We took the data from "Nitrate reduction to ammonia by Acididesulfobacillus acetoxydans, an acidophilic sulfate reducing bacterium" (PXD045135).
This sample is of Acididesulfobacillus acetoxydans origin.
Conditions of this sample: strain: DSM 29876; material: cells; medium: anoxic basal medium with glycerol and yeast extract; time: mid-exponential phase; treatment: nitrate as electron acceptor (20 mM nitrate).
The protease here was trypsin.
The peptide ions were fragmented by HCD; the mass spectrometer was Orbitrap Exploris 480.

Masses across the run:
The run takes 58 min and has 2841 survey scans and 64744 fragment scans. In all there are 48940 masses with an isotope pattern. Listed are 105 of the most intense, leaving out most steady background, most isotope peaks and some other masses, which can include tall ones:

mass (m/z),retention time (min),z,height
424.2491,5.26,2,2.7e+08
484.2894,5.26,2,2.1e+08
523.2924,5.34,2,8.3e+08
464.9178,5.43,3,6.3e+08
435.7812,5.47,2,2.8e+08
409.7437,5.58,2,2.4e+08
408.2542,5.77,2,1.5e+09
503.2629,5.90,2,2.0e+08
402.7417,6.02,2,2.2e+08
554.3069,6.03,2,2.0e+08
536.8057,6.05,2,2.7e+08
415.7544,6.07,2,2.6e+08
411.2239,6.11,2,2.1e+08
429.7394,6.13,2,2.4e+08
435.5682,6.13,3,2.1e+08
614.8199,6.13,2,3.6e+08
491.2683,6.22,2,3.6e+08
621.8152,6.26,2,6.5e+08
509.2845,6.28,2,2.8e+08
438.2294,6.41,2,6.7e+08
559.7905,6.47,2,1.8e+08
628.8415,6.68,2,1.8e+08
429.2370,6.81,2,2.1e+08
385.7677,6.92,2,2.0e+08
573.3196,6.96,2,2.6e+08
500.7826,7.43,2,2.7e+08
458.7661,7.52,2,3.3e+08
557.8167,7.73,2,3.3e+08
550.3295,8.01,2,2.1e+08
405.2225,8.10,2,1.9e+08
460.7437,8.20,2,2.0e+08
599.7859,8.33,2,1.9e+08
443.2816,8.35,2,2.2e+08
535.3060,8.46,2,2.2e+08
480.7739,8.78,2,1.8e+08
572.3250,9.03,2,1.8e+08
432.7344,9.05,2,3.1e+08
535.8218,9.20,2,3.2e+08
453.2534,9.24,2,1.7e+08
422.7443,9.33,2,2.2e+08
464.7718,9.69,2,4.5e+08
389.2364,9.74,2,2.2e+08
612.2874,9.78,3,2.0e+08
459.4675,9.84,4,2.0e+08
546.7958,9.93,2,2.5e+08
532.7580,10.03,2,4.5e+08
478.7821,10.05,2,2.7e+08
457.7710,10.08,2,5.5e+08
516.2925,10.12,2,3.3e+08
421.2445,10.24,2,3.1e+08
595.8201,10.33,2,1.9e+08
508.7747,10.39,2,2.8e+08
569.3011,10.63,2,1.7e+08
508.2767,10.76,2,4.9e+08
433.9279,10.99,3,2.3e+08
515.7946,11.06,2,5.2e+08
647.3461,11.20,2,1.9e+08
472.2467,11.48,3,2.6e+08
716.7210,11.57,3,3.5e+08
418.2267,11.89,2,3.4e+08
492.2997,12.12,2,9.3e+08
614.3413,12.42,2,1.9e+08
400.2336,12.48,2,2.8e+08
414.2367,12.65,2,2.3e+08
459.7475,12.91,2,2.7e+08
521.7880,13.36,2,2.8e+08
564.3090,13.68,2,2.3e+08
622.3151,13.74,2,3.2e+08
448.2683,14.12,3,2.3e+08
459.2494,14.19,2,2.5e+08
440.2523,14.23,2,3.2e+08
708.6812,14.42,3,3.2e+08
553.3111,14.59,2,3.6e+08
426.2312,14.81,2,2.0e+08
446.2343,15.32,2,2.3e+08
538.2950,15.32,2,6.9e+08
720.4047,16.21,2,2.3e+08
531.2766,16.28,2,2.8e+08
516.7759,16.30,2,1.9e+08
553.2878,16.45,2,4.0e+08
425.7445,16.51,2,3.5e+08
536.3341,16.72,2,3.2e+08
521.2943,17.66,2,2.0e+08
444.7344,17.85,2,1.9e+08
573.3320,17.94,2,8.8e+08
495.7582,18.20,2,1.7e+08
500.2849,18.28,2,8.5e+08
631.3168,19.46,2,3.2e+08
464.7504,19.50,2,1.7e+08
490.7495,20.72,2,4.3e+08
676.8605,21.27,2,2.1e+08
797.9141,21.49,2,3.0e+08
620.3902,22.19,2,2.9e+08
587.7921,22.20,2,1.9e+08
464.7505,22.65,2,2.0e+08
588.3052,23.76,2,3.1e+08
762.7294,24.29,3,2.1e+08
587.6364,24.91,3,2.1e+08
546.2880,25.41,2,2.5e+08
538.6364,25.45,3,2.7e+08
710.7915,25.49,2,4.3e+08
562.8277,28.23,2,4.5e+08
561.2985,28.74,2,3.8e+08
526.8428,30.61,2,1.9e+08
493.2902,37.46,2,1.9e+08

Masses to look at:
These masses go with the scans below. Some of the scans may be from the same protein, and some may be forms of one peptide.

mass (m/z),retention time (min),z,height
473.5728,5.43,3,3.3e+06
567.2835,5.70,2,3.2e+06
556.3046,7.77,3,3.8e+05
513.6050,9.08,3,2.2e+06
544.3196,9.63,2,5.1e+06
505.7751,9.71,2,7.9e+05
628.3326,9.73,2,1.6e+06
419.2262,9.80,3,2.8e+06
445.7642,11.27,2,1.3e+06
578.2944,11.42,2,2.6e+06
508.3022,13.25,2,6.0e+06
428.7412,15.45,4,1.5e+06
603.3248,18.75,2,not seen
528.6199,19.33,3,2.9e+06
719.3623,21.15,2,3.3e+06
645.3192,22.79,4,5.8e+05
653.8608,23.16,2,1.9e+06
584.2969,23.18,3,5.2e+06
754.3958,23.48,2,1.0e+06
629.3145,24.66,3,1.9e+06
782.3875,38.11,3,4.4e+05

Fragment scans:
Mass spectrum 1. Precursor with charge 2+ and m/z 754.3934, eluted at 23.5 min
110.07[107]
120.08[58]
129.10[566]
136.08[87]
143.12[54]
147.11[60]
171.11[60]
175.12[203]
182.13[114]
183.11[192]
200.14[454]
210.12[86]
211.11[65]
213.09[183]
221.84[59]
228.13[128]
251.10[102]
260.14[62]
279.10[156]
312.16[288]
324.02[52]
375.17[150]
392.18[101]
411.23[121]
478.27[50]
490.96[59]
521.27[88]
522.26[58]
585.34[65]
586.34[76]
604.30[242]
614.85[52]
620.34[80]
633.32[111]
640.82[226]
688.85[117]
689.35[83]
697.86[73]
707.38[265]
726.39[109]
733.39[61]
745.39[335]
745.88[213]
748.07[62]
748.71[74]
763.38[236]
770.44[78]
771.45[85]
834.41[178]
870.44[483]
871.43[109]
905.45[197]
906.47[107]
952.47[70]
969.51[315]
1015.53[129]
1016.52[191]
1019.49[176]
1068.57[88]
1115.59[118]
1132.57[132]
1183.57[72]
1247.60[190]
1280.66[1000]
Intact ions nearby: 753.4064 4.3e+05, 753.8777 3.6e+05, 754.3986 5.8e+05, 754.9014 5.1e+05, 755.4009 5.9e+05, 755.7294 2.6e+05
Top candidate: QVPDVVYSVSATSR - 0.99
Protein: Guanylate kinase (gmk, A0A8S0VYA9)
Ion assignments:
- 175.12: y1
- 521.27: y5
- 620.34: y6
- 707.38: y7
- 870.44: y8
- 969.51: y9
- 1068.57: y10
- 1280.66: y12
- 640.82: y12^2+
- 228.13: b2
- 952.47: y9-NH3
- 210.12: b2-H2O
- 211.11: b2-NH3
- 522.26: b5-NH3
- 871.43: b8-NH3
- 200.14: a2
- 745.39: precursor-H2O^2+
- 745.88: precursor-NH3^2+
- 213.09: PD internal
- 251.10: YS internal
- 312.16: VPD internal
- 411.23: VPDV internal
- 136.08: imm. Y

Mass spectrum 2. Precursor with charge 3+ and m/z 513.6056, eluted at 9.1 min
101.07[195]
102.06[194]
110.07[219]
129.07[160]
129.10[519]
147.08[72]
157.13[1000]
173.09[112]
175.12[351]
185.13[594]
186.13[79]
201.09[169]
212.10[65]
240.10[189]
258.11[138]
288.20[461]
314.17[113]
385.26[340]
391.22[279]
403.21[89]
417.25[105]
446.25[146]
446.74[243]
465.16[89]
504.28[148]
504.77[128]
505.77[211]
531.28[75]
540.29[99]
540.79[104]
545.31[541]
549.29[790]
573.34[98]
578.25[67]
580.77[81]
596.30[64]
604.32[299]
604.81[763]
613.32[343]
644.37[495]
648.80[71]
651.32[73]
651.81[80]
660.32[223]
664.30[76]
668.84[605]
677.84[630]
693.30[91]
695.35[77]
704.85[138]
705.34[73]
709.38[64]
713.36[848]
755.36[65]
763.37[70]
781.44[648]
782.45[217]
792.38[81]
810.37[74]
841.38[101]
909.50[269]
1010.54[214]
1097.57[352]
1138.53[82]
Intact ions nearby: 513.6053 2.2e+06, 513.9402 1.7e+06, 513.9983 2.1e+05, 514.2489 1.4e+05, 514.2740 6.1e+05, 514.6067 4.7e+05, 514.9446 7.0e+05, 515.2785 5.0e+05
Top candidate: LAEQSTQHVQEIR - 0.99
Protein: Methyl-accepting chemotaxis (MCP) signaling domain protein (DEACI_0302, A0A8S0X739)
Ion assignments:
- 175.12: y1
- 288.20: y2
- 417.25: y3
- 545.31: y4
- 644.37: y5
- 781.44: y6
- 391.22: y6^2+
- 909.50: y7
- 1010.54: y8
- 505.77: y8^2+
- 1097.57: y9
- 549.29: y9^2+
- 613.32: y10^2+
- 677.84: y11^2+
- 713.36: y12^2+
- 185.13: b2
- 314.17: b3
- 446.25: y7-H2O^2+
- 446.74: y7-NH3^2+
- 540.29: y9-H2O^2+
- 540.79: y9-NH3^2+
- 604.32: y10-H2O^2+
- 604.81: y10-NH3^2+
- 668.84: y11-H2O^2+
- 704.85: y12-NH3^2+
- 157.13: a2
- 173.09: AE-CO internal
- 201.09: AE internal
- 240.10: EQ-H2O internal
- 258.11: EQ internal
- 101.07: imm. Q
- 102.06: imm. E
- 110.07: imm. H

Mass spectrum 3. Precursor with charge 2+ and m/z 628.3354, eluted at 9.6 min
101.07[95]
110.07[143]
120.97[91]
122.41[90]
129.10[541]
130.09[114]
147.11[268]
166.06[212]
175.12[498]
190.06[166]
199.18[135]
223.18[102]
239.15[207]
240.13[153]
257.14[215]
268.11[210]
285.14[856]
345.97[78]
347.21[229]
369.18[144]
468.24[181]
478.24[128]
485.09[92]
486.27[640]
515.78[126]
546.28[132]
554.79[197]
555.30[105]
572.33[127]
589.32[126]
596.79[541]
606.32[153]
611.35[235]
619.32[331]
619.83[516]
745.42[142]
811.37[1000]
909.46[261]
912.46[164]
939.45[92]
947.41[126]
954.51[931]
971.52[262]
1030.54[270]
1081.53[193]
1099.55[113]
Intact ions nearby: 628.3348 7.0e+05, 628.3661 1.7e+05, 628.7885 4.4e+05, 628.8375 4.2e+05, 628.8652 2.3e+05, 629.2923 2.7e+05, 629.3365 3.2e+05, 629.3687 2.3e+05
Top candidate: FHPERLEATR - 0.99
Protein: Valine--tRNA ligase (valS, A0A8S0XA20)
Ion assignments:
- 175.12: y1
- 347.21: y3
- 589.32: y5
- 745.42: y6
- 971.52: y8
- 486.27: y8^2+
- 554.79: y9^2+
- 285.14: b2
- 909.46: b7
- 1081.53: b9
- 954.51: y8-NH3
- 546.28: y9-NH3^2+
- 257.14: a2
- 619.32: precursor-H2O^2+
- 110.07: imm. H

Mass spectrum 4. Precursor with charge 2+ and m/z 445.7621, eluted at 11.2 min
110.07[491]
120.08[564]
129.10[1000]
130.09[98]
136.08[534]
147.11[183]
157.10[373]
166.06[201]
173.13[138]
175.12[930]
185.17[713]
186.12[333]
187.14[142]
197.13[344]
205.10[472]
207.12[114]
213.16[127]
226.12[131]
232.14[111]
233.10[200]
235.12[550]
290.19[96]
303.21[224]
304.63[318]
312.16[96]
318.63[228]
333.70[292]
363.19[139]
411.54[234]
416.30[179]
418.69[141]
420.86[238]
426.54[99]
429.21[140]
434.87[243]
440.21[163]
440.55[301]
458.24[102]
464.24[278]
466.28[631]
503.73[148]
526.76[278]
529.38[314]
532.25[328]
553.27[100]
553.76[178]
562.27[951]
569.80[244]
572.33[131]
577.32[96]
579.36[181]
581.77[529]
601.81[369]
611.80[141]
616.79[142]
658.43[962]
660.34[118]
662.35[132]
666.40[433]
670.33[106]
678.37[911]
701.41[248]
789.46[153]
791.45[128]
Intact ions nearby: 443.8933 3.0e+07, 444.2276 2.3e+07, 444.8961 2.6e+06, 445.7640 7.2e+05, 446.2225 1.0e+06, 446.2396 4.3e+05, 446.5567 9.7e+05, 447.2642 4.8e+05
Top candidate: VITITSEK - 0.90
Protein: NADH-quinone oxidoreductase subunit I (nuoI, A0A8S0W9L9)
Ion assignments:
- 147.11: y1
- 363.19: y3
- 464.24: y4
- 577.32: y5
- 678.37: y6
- 791.45: y7
- 213.16: b2
- 129.10: y1-H2O
- 130.09: y1-NH3
- 185.17: a2

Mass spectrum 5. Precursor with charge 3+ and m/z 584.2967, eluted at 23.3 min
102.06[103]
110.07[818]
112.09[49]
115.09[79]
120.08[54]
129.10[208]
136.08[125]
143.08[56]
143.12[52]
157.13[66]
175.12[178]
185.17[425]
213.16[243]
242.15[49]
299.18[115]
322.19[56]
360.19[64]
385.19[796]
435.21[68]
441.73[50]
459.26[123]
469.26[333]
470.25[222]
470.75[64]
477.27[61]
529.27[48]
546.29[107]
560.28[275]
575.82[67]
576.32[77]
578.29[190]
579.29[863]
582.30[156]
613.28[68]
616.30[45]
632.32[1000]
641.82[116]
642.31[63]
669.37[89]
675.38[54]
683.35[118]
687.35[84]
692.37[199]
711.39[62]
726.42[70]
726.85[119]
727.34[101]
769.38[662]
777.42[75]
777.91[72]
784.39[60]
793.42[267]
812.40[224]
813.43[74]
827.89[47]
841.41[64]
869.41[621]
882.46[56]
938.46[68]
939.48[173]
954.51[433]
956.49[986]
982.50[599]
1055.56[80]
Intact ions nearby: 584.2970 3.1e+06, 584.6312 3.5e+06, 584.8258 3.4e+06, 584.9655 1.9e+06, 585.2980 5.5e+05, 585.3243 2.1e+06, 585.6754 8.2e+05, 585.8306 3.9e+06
Top candidate: AARPGETEGIHYFFR - 0.99
Protein: Guanylate kinase (gmk, A0A8S0VYA9)
Ion assignments:
- 175.12: y1
- 322.19: y2
- 469.26: y3
- 632.32: y4
- 769.38: y5
- 385.19: y5^2+
- 882.46: y6
- 441.73: y6^2+
- 939.48: y7
- 470.25: y7^2+
- 726.85: y12^2+
- 143.08: b2
- 299.18: b3
- 582.30: b6
- 683.35: b7
- 812.40: b8
- 869.41: b9
- 435.21: b9^2+
- 982.50: b10
- 560.28: b11^2+
- 641.82: b12^2+
- 115.09: a2
- 784.39: a8
- 954.51: a10
- 578.29: precursor-H2O^3+
- 102.06: imm. E
- 110.07: imm. H
- 112.09: imm. R-NH3
- 120.08: imm. F
- 136.08: imm. Y
Probable co-eluting peptide: IVYTIPYGSR, 2+, precursor 584.82. Ions: b2 213.16, b4 477.27, y5 579.29, y6 692.37, y7 793.42, y8 956.49, y9 1055.56

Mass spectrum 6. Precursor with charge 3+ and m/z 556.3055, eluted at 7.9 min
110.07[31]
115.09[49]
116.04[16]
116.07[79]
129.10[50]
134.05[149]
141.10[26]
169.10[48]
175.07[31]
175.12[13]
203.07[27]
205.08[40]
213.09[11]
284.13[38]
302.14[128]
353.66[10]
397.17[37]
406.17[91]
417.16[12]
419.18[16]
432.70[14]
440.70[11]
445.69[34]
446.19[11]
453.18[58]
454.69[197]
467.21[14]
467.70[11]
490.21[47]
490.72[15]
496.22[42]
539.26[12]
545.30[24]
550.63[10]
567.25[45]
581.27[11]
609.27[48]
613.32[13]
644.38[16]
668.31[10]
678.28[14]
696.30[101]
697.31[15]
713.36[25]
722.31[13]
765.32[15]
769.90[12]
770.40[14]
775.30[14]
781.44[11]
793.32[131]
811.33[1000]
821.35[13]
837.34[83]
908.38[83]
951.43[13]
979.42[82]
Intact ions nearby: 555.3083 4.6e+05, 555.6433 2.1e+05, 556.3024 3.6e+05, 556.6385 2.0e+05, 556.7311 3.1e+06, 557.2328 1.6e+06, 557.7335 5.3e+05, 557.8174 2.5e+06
Against scan 2, this peptide measures about 128.10 Da heavier. The peaks in common include scan 2's y1, y4, y5, y6, y10^2+ and y12^2+.
Top candidate: KLAEQSTQHVQEIR - 0.90
Protein: Methyl-accepting chemotaxis (MCP) signaling domain protein (DEACI_0302, A0A8S0X739)
Ion assignments:
- 175.12: y1
- 545.30: y4
- 644.38: y5
- 781.44: y6
- 613.32: y10^2+
- 713.36: y12^2+
- 769.90: y13^2+
- 550.63: precursor-NH3^3+
- 110.07: imm. H
Probable co-eluting peptide: DSGVHAEDPAD, 2+, precursor 556.73. Ions: y1 134.05, b2 203.07, y2 205.08, y3 302.14, y4 417.16, b5 496.22, b6 567.25, b7 696.30, b8 811.33, b9 908.38, b10 979.42

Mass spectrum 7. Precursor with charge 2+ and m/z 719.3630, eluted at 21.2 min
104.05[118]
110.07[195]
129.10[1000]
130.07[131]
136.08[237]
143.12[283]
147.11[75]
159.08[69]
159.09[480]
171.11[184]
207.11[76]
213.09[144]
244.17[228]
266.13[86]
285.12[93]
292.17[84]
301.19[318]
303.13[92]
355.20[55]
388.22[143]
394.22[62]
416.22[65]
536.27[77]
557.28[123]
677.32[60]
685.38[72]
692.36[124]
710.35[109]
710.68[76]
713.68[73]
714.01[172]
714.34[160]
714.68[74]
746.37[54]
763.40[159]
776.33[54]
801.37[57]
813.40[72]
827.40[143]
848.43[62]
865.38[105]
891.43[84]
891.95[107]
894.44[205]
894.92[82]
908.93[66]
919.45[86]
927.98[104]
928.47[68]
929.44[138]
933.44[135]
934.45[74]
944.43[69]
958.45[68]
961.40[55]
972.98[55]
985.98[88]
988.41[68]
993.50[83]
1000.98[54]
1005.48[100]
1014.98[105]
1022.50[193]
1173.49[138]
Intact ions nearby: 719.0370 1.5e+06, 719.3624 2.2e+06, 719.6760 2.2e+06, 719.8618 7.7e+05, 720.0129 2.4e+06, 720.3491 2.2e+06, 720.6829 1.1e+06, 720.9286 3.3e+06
Top candidate: TGSGIQMAGVYEPK - 0.99
Protein: Valine--tRNA ligase (valS, A0A8S0XA20)
Ion assignments:
- 147.11: y1
- 244.17: y2
- 536.27: y4
- 692.36: y6
- 763.40: y7
- 894.44: y8
- 1022.50: y9
- 159.08: b2
- 303.13: b4
- 416.22: b5
- 129.10: y1-H2O
- 355.20: y3-H2O
- 746.37: y7-NH3
- 1005.48: y9-NH3
- 285.12: b4-H2O
- 388.22: a5
- 710.35: precursor-H2O^2+
- 104.05: imm. M
- 136.08: imm. Y

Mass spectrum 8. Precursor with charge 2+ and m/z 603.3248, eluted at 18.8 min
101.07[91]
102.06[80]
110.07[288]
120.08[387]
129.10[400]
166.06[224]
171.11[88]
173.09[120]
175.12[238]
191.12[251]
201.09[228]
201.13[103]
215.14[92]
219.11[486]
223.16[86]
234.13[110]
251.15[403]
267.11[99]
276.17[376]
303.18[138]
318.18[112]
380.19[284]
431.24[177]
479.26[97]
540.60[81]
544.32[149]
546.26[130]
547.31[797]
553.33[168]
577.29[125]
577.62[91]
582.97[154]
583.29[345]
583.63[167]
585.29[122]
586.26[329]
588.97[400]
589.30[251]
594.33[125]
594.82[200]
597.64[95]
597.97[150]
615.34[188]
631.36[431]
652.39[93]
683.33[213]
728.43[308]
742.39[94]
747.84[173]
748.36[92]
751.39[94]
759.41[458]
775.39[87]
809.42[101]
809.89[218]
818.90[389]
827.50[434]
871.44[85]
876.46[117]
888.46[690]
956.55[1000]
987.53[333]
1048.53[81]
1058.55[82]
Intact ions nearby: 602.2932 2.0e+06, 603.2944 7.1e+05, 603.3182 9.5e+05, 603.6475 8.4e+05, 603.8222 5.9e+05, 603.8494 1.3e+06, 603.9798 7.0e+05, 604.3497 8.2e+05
Top candidate: FAVEQSLQAGR - 0.99
Protein: Guanylate kinase (gmk, A0A8S0VYA9)
Ion assignments:
- 175.12: y1
- 303.18: y3
- 431.24: y4
- 544.32: y5
- 631.36: y6
- 759.41: y7
- 888.46: y8
- 987.53: y9
- 219.11: b2
- 318.18: b3
- 742.39: y7-NH3
- 871.44: y8-NH3
- 191.12: a2
- 101.07: imm. Q
- 102.06: imm. E
- 120.08: imm. F
Probable co-eluting peptide: IHEVLTEIPR, 2+, precursor 603.85. Ions: b2 251.15, b3 380.19, b4 479.26, y5 615.34, y6 728.43, y7 827.50, y8 956.55

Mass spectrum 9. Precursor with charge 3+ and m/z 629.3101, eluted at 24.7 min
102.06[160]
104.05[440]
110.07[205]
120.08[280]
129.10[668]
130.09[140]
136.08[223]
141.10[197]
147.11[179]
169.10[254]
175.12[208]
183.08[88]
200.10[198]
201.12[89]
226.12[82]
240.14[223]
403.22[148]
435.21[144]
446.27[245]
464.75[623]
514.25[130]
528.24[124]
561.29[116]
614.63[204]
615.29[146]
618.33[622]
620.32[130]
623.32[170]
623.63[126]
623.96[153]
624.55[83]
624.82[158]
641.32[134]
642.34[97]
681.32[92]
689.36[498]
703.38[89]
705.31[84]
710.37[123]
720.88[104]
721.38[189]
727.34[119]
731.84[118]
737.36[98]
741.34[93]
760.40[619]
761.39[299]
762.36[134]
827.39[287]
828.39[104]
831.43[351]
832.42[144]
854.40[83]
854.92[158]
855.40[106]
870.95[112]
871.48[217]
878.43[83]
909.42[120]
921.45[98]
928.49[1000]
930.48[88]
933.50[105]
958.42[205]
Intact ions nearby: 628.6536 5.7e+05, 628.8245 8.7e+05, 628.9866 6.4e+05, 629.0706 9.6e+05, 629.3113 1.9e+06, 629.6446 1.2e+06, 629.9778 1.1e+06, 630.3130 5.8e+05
Top candidate: AQAGEALEGMPAAAGDSLAR - 0.99
Protein: Valine--tRNA ligase (valS, A0A8S0XA20)
Ion assignments:
- 175.12: y1
- 446.27: y4
- 561.29: y5
- 618.33: y6
- 689.36: y7
- 760.40: y8
- 831.43: y9
- 928.49: y10
- 464.75: y10^2+
- 200.10: b2
- 528.24: b6
- 641.32: b7
- 827.39: b9
- 958.42: b10
- 183.08: b2-NH3
- 623.32: precursor-H2O^3+
- 623.63: precursor-NH3^3+
- 141.10: PA-CO internal
- 169.10: PA internal
- 201.12: SL internal
- 240.14: PAA internal
- 102.06: imm. E
- 104.05: imm. M

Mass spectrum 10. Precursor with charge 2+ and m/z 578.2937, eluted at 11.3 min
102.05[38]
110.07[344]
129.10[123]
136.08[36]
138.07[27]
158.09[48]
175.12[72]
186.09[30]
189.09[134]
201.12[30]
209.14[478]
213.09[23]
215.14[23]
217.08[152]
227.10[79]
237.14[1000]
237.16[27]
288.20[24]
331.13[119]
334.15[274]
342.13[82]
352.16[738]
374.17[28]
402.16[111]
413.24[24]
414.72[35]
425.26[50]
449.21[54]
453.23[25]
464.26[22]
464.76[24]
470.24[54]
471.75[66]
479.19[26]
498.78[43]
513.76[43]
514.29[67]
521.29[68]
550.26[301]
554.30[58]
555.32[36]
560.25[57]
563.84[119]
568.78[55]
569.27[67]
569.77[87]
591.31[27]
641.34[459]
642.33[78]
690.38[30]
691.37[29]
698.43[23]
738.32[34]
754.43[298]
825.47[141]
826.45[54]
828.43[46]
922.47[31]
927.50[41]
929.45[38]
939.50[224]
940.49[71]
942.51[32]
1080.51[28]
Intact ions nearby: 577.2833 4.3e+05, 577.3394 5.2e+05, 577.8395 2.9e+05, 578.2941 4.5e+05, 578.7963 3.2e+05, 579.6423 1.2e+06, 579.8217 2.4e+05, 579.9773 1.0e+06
Top candidate: SENALSEHLR - 0.99
Protein: Methyl-accepting chemotaxis (MCP) signaling domain protein (DEACI_0302, A0A8S0X739)
Ion assignments:
- 175.12: y1
- 288.20: y2
- 425.26: y3
- 554.30: y4
- 641.34: y5
- 754.43: y6
- 825.47: y7
- 413.24: y7^2+
- 939.50: y8
- 217.08: b2
- 331.13: b3
- 402.16: b4
- 158.09: y1-NH3
- 922.47: y8-NH3
- 189.09: a2
- 374.17: a4
- 569.77: precursor-NH3^2+
- 102.05: imm. E
- 110.07: imm. H

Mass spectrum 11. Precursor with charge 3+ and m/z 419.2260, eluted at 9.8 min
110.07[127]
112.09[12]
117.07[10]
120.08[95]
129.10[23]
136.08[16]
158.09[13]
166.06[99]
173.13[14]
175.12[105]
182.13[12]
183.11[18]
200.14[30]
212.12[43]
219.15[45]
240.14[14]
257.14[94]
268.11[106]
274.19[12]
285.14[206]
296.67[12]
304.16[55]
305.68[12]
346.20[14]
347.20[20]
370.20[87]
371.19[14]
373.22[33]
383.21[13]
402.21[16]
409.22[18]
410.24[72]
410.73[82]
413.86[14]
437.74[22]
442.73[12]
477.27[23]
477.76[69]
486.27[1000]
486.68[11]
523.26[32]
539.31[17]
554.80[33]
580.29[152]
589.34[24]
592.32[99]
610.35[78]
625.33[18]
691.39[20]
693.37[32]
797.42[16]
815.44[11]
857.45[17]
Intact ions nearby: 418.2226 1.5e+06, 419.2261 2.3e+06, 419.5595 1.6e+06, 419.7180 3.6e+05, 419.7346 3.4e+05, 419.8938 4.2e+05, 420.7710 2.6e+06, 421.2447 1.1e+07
The same neutral mass as scan 3, in a different charge state and at about the same time. Shared peaks include scan 3's b2, y1, y3, y5, y8^2+ and y9^2+.
Top candidate: FHPERLEATR - 0.99
Protein: Valine--tRNA ligase (valS, A0A8S0XA20)
Ion assignments:
- 175.12: y1
- 347.20: y3
- 589.34: y5
- 373.22: y6^2+
- 437.74: y7^2+
- 486.27: y8^2+
- 554.80: y9^2+
- 370.20: y9^3+
- 285.14: b2
- 158.09: y1-NH3
- 857.45: y7-NH3
- 477.76: y8-NH3^2+
- 257.14: a2
- 625.33: PERLE internal
- 110.07: imm. H
- 112.09: imm. R-NH3
- 120.08: imm. F
Probable co-eluting peptide: GSLGNYAR, 2+, precursor 419.22. Ions: y3 409.22, y4 523.26, y5 580.29, y6 693.37

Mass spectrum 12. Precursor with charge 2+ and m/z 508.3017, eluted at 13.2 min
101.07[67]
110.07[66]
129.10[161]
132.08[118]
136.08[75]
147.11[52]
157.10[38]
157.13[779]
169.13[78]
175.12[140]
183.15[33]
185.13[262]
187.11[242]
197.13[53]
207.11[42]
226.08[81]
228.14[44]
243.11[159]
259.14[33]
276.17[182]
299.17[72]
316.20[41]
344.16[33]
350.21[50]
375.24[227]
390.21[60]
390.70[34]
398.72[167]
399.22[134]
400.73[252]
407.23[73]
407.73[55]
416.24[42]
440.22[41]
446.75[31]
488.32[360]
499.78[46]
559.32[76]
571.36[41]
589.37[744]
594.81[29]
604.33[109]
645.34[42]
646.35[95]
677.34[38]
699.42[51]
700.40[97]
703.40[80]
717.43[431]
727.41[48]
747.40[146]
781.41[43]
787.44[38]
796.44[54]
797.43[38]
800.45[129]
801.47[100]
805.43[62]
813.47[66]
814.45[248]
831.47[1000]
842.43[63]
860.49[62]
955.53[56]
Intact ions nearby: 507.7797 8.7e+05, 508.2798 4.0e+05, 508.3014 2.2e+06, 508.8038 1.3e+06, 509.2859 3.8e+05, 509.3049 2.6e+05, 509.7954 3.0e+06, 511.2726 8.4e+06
Top candidate: ALNQTLVTR - 0.99
Protein: Methyl-accepting chemotaxis (MCP) signaling domain protein (DEACI_0302, A0A8S0X739)
Ion assignments:
- 175.12: y1
- 276.17: y2
- 375.24: y3
- 488.32: y4
- 589.37: y5
- 717.43: y6
- 831.47: y7
- 416.24: y7^2+
- 185.13: b2
- 299.17: b3
- 259.14: y2-NH3
- 571.36: y5-H2O
- 699.42: y6-H2O
- 700.40: y6-NH3
- 350.21: y6-H2O^2+
- 813.47: y7-H2O
- 814.45: y7-NH3
- 407.23: y7-H2O^2+
- 407.73: y7-NH3^2+
- 157.13: a2
- 499.78: precursor-NH3^2+
- 228.14: LN internal
- 243.11: NQ internal
- 344.16: NQT internal
- 101.07: imm. Q

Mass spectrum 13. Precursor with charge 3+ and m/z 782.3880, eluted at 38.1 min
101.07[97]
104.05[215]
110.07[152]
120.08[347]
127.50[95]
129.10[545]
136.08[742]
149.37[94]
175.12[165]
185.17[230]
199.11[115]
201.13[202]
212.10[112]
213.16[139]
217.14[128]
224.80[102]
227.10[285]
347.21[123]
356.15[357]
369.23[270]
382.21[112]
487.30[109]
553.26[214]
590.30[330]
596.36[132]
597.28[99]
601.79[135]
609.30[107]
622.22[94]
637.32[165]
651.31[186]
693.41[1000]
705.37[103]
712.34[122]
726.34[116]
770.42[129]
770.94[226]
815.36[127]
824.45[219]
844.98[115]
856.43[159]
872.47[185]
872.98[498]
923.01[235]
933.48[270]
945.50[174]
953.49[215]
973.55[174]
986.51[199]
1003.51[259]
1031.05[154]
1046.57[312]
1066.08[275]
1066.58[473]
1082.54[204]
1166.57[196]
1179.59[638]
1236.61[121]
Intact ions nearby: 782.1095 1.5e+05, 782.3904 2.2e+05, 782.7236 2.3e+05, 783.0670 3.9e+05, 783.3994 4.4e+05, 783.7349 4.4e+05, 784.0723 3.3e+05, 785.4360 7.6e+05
Top candidate: MLGPNITEFYPEEMPNLPPR - 0.99
Protein: NADH-quinone oxidoreductase subunit I (nuoI, A0A8S0W9L9)
Ion assignments:
- 175.12: y1
- 369.23: y3
- 596.36: y5
- 693.41: y6
- 347.21: y6^2+
- 824.45: y7
- 953.49: y8
- 1082.54: y9
- 1179.59: y10
- 590.30: y10^2+
- 856.43: b8
- 1003.51: b9
- 1166.57: b10
- 217.14: a2
- 199.11: PE-CO internal
- 212.10: PN internal
- 227.10: PE internal
- 356.15: PEE internal
- 382.21: LGPN internal
- 104.05: imm. M
- 120.08: imm. F
- 136.08: imm. Y

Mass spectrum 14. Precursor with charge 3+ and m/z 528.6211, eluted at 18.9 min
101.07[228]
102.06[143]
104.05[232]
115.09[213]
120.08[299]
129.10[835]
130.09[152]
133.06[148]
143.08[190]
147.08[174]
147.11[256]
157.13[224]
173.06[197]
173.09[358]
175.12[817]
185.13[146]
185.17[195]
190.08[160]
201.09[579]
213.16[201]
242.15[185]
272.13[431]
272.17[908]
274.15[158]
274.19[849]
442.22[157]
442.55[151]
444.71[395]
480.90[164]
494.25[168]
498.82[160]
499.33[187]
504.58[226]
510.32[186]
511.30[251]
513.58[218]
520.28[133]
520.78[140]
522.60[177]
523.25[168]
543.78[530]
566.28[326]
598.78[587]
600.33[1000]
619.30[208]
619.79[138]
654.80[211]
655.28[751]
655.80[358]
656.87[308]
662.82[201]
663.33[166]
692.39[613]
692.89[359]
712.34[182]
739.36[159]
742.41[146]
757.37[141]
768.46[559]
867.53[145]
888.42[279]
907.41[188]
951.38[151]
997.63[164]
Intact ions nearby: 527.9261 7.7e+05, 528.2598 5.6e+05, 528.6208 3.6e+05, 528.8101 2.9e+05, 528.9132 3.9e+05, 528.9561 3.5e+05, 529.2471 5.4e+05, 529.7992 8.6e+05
Top candidate: AEAIIVVPDEESRR - 0.99
Protein: Valine--tRNA ligase (valS, A0A8S0XA20)
Ion assignments:
- 175.12: y1
- 274.15: y4^2+
- 888.42: y7
- 444.71: y7^2+
- 494.25: y8^2+
- 543.78: y9^2+
- 600.33: y10^2+
- 656.87: y11^2+
- 692.39: y12^2+
- 201.09: b2
- 272.13: b3
- 173.09: a2
- 102.06: imm. E

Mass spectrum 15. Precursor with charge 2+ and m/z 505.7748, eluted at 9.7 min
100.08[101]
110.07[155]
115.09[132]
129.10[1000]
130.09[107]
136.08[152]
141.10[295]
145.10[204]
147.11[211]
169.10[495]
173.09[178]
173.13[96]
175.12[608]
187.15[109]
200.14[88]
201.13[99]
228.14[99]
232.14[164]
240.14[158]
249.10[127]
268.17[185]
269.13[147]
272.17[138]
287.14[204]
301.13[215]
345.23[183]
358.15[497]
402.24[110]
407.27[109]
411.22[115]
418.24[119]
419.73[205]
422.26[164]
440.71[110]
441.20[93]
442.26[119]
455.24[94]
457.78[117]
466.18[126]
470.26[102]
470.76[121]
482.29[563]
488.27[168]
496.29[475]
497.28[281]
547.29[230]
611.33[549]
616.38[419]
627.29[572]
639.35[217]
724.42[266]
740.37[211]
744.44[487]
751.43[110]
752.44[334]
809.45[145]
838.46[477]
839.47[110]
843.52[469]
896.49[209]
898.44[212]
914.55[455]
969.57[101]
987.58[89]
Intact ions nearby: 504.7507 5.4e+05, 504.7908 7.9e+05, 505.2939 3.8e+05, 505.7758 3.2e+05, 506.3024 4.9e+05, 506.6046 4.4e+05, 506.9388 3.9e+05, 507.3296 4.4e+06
Top candidate: ATNLEHLGR - 0.99
Protein: 3-methylornithine synthase (DEACI_1622, A0A8S0X241)
Ion assignments:
- 175.12: y1
- 232.14: y2
- 345.23: y3
- 482.29: y4
- 611.33: y5
- 724.42: y6
- 838.46: y7
- 419.73: y7^2+
- 470.26: y8^2+
- 173.09: b2
- 287.14: b3
- 411.22: y7-NH3^2+
- 269.13: b3-H2O
- 145.10: a2
- 110.07: imm. H
- 470.76: y8^2+ M+1

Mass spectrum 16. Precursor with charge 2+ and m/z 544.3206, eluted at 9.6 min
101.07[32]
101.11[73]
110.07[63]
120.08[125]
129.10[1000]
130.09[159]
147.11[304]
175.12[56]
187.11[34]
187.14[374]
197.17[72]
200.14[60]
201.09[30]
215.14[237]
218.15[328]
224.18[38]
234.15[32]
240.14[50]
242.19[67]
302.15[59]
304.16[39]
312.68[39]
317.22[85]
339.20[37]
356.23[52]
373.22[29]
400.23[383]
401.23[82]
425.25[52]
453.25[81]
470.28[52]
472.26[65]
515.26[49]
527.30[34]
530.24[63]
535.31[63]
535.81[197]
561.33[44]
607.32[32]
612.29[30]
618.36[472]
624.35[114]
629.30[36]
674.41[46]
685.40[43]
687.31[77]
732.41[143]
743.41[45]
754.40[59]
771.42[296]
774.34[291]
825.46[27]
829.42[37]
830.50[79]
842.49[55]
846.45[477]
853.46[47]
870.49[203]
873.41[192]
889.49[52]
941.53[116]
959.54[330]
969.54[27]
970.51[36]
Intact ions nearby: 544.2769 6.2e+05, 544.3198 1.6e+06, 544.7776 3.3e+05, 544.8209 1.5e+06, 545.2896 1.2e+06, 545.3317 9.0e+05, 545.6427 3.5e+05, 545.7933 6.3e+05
Top candidate: KLNNPGFVAK - 0.99
Protein: Valine--tRNA ligase (valS, A0A8S0XA20)
Ion assignments:
- 147.11: y1
- 218.15: y2
- 317.22: y3
- 618.36: y6
- 732.41: y7
- 846.45: y8
- 959.54: y9
- 242.19: b2
- 356.23: b3
- 470.28: b4
- 624.35: b6
- 312.68: b6^2+
- 771.42: b7
- 870.49: b8
- 941.53: b9
- 129.10: y1-H2O
- 130.09: y1-NH3
- 200.14: y2-H2O
- 829.42: y8-NH3
- 224.18: b2-H2O
- 339.20: b3-NH3
- 453.25: b4-NH3
- 607.32: b6-NH3
- 304.16: b6-NH3^2+
- 754.40: b7-NH3
- 853.46: b8-NH3
- 101.11: a1
- 842.49: a8
- 535.31: precursor-H2O^2+
- 535.81: precursor-NH3^2+
- 302.15: PGF internal
- 472.26: PGFVA internal
- 120.08: imm. F

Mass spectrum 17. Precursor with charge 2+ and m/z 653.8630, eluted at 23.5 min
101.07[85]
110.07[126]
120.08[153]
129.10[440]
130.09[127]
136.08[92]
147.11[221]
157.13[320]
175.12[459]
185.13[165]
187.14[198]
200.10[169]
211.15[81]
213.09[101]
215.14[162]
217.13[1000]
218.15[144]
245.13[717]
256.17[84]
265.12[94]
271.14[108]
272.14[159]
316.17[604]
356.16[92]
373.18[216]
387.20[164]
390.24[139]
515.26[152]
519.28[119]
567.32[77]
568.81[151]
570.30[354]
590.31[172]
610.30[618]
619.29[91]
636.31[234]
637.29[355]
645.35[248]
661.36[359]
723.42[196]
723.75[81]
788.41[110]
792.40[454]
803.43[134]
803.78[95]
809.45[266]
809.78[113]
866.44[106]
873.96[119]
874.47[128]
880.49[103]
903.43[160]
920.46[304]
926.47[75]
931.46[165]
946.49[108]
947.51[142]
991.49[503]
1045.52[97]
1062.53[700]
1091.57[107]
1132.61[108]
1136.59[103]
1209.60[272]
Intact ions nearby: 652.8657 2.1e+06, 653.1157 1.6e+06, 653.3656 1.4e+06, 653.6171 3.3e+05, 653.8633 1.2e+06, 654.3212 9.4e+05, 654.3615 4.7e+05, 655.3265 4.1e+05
Top candidate: GIPLENIPSPNR - 0.90
Protein: 3-methylornithine synthase (DEACI_1622, A0A8S0X241)
Ion assignments:
- 175.12: y1
- 570.30: y5
- 926.47: y8
- 568.81: y10^2+
- 1132.61: b11
- 272.14: y2-NH3
- 645.35: precursor-NH3^2+

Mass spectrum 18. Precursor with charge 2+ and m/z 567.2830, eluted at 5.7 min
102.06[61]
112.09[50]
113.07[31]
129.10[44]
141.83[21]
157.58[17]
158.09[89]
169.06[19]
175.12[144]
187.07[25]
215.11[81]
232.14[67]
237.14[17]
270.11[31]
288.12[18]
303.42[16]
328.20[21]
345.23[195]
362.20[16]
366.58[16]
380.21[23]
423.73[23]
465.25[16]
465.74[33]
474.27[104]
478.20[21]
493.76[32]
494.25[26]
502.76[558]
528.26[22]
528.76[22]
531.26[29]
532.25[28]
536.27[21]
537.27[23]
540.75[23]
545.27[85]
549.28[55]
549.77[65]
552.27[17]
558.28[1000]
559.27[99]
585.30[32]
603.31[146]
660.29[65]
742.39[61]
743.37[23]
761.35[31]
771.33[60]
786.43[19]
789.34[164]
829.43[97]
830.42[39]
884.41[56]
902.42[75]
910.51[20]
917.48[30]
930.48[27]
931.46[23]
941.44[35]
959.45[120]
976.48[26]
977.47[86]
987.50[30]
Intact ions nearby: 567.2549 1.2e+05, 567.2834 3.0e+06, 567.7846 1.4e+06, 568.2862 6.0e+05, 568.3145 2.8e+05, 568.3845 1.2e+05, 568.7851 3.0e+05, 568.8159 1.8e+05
Top candidate: EGTSREELGR - 0.99
Protein: Valine--tRNA ligase (valS, A0A8S0XA20)
Ion assignments:
- 175.12: y1
- 232.14: y2
- 345.23: y3
- 474.27: y4
- 603.31: y5
- 380.21: y6^2+
- 423.73: y7^2+
- 502.76: y9^2+
- 187.07: b2
- 288.12: b3
- 531.26: b5
- 660.29: b6
- 789.34: b7
- 902.42: b8
- 959.45: b9
- 158.09: y1-NH3
- 215.11: y2-NH3
- 328.20: y3-NH3
- 585.30: y5-H2O
- 742.39: y6-NH3
- 829.43: y7-NH3
- 930.48: y8-NH3
- 465.25: y8-H2O^2+
- 465.74: y8-NH3^2+
- 987.50: y9-NH3
- 493.76: y9-H2O^2+
- 494.25: y9-NH3^2+
- 169.06: b2-H2O
- 270.11: b3-H2O
- 771.33: b7-H2O
- 884.41: b8-H2O
- 941.44: b9-H2O
- 102.06: a1
- 761.35: a7
- 558.28: precursor-H2O^2+
- 112.09: imm. R-NH3

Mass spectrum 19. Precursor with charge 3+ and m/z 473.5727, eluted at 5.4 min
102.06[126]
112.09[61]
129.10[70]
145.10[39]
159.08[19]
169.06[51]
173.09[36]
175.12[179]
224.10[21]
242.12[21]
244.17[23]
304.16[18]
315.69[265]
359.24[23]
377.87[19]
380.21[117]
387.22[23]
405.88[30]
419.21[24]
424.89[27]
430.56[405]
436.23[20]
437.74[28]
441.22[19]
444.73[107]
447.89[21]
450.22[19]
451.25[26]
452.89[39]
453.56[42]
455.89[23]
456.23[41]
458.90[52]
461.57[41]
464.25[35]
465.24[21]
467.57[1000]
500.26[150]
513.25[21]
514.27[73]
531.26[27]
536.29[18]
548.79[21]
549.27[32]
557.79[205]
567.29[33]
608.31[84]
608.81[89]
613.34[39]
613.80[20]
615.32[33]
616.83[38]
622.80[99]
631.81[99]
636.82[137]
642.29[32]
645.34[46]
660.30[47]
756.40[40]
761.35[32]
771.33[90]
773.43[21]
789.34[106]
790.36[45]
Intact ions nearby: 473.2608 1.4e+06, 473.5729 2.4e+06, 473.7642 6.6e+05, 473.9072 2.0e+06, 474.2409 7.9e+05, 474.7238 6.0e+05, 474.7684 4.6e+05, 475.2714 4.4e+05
Relative to scan 18, this peptide measures about 285.14 Da heavier. The peaks in common include scan 18's b5, b6, b7 and y1. Shifted by that mass, divided by the ion's charge: scan 18's y9^2+ to 645.34 (y11^2+ here).
Top candidate: EGTSREELGRER - 0.99
Protein: Valine--tRNA ligase (valS, A0A8S0XA20)
Ion assignments:
- 175.12: y1
- 304.16: y2
- 315.69: y5^2+
- 380.21: y6^2+
- 444.73: y7^2+
- 377.87: y9^3+
- 616.83: y10^2+
- 645.34: y11^2+
- 430.56: y11^3+
- 531.26: b5
- 660.30: b6
- 789.34: b7
- 622.80: b11^2+
- 500.26: y4-NH3
- 613.34: y5-NH3
- 514.27: y8-NH3^2+
- 557.79: y9-NH3^2+
- 608.31: y10-NH3^2+
- 636.82: y11-NH3^2+
- 169.06: b2-H2O
- 513.25: b5-H2O
- 642.29: b6-H2O
- 771.33: b7-H2O
- 549.27: b10-H2O^2+
- 613.80: b11-H2O^2+
- 102.06: a1
- 159.08: a2
- 761.35: a7
- 467.57: precursor-H2O^3+
- 112.09: imm. R-NH3
- 608.81: y10-NH3^2+ M+1

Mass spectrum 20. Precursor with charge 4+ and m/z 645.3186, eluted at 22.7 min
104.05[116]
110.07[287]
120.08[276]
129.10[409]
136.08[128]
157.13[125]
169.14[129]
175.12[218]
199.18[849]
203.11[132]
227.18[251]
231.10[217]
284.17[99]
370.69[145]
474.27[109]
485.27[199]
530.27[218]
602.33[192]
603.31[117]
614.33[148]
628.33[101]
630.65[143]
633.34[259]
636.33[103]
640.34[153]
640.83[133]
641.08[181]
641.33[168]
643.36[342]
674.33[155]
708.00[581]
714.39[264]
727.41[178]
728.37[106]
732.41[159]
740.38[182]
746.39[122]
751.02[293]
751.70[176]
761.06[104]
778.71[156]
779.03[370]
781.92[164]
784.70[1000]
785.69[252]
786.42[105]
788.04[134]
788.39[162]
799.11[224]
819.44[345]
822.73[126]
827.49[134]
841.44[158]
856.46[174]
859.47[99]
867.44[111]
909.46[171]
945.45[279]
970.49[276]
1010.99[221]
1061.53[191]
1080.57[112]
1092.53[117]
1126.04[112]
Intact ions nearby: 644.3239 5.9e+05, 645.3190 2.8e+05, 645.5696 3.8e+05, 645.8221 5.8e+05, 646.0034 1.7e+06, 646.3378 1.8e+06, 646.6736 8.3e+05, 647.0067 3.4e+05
Top candidate: LLTETMGFMRENADKTHEAVER - 0.99
Protein: Methyl-accepting chemotaxis (MCP) signaling domain protein (DEACI_0302, A0A8S0X739)
Ion assignments:
- 175.12: y1
- 474.27: y4
- 603.31: y5
- 740.38: y6
- 370.69: y6^2+
- 841.44: y7
- 485.27: y8^2+
- 945.45: y16^2+
- 630.65: y16^3+
- 1010.99: y17^2+
- 674.33: y17^3+
- 708.00: y18^3+
- 1126.04: y19^2+
- 751.02: y19^3+
- 784.70: y20^3+
- 227.18: b2
- 746.39: b7
- 728.37: b7-H2O
- 199.18: a2
- 640.83: precursor-H2O^4+
- 104.05: imm. M
- 110.07: imm. H
- 120.08: imm. F
- 641.08: precursor-H2O^4+ M+1
- 641.33: precursor-H2O^4+ M+2

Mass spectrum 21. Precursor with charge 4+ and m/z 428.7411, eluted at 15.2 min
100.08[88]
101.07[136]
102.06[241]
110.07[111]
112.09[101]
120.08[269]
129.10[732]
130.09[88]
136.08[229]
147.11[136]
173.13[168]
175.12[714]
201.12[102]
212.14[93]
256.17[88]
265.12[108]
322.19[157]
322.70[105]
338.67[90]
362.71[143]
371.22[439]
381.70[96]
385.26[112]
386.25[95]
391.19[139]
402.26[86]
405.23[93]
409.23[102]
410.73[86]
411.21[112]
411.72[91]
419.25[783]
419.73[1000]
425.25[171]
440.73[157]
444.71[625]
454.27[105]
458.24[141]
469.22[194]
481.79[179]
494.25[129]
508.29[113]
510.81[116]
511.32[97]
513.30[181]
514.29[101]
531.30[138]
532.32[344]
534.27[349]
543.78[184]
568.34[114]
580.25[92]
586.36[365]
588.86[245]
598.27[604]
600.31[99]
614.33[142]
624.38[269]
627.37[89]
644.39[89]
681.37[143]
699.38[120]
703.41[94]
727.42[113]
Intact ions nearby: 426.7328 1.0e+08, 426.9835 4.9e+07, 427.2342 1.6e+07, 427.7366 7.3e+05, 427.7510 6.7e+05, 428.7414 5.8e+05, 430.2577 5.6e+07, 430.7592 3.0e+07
Against scan 14, this peptide measures about 128.09 Da heavier. Recurring here: that scan's y1, y7^2+, y8^2+ and y9^2+.
Top candidate: KAEAIIVVPDEESRR - 0.90
Protein: Valine--tRNA ligase (valS, A0A8S0XA20)
Ion assignments:
- 175.12: y1
- 338.67: y5^2+
- 444.71: y7^2+
- 494.25: y8^2+
- 543.78: y9^2+
- 513.30: b5
- 102.06: imm. E
- 112.09: imm. R-NH3

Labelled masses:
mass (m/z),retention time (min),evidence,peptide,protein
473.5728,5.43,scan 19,EGTSREELGRER,valS
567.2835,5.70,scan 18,EGTSREELGR,valS
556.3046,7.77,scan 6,KLAEQSTQHVQEIR,Methyl-accepting chemotaxis (MCP) signaling domain protein (A0A8S0X739)
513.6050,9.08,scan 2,LAEQSTQHVQEIR,Methyl-accepting chemotaxis (MCP) signaling domain protein (A0A8S0X739)
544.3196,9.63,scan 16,KLNNPGFVAK,valS
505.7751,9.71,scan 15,ATNLEHLGR,3-methylornithine synthase (A0A8S0X241)
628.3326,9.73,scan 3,FHPERLEATR,valS
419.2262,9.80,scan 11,FHPERLEATR,valS
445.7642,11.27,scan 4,VITITSEK,nuoI
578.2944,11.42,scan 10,SENALSEHLR,Methyl-accepting chemotaxis (MCP) signaling domain protein (A0A8S0X739)
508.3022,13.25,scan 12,ALNQTLVTR,Methyl-accepting chemotaxis (MCP) signaling domain protein (A0A8S0X739)
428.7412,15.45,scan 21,KAEAIIVVPDEESRR,valS
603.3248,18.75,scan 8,FAVEQSLQAGR,gmk
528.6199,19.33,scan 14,AEAIIVVPDEESRR,valS
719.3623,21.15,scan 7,TGSGIQMAGVYEPK,valS
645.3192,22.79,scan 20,LLTETMGFMRENADKTHEAVER,Methyl-accepting chemotaxis (MCP) signaling domain protein (A0A8S0X739)
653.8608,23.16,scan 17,GIPLENIPSPNR,3-methylornithine synthase (A0A8S0X241)
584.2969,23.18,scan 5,AARPGETEGIHYFFR,gmk
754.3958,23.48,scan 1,QVPDVVYSVSATSR,gmk
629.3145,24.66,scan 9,AQAGEALEGMPAAAGDSLAR,valS
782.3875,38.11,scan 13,MLGPNITEFYPEEMPNLPPR,nuoI

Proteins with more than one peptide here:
- Scans 1, 5 and 8: 3 peptides of Guanylate kinase (gmk, A0A8S0VYA9). These scans cover residues 40-68 and 98-108 of its 213 residues.
- Scans 2, 6, 10, 12 and 20: 5 peptides of Methyl-accepting chemotaxis (MCP) signaling domain protein (DEACI_0302, A0A8S0X739). These scans cover residues 201-222, 274-287, 303-312 and 413-421 of its 566 residues.
- Scans 3, 7, 9, 11, 14, 16, 18, 19 and 21: 8 peptides of Valine--tRNA ligase (valS, A0A8S0XA20). These scans cover residues 7-20, 109-120, 572-581, 677-696, 784-798 and 873-882 of its 914 residues.
- Scans 4 and 13: 2 peptides of NADH-quinone oxidoreductase subunit I (nuoI, A0A8S0W9L9). These scans cover residues 17-36 and 62-69 of its 136 residues.
- Scans 15 and 17: 2 peptides of 3-methylornithine synthase (DEACI_1622, A0A8S0X241). These scans cover residues 17-25 and 248-259 of its 368 residues.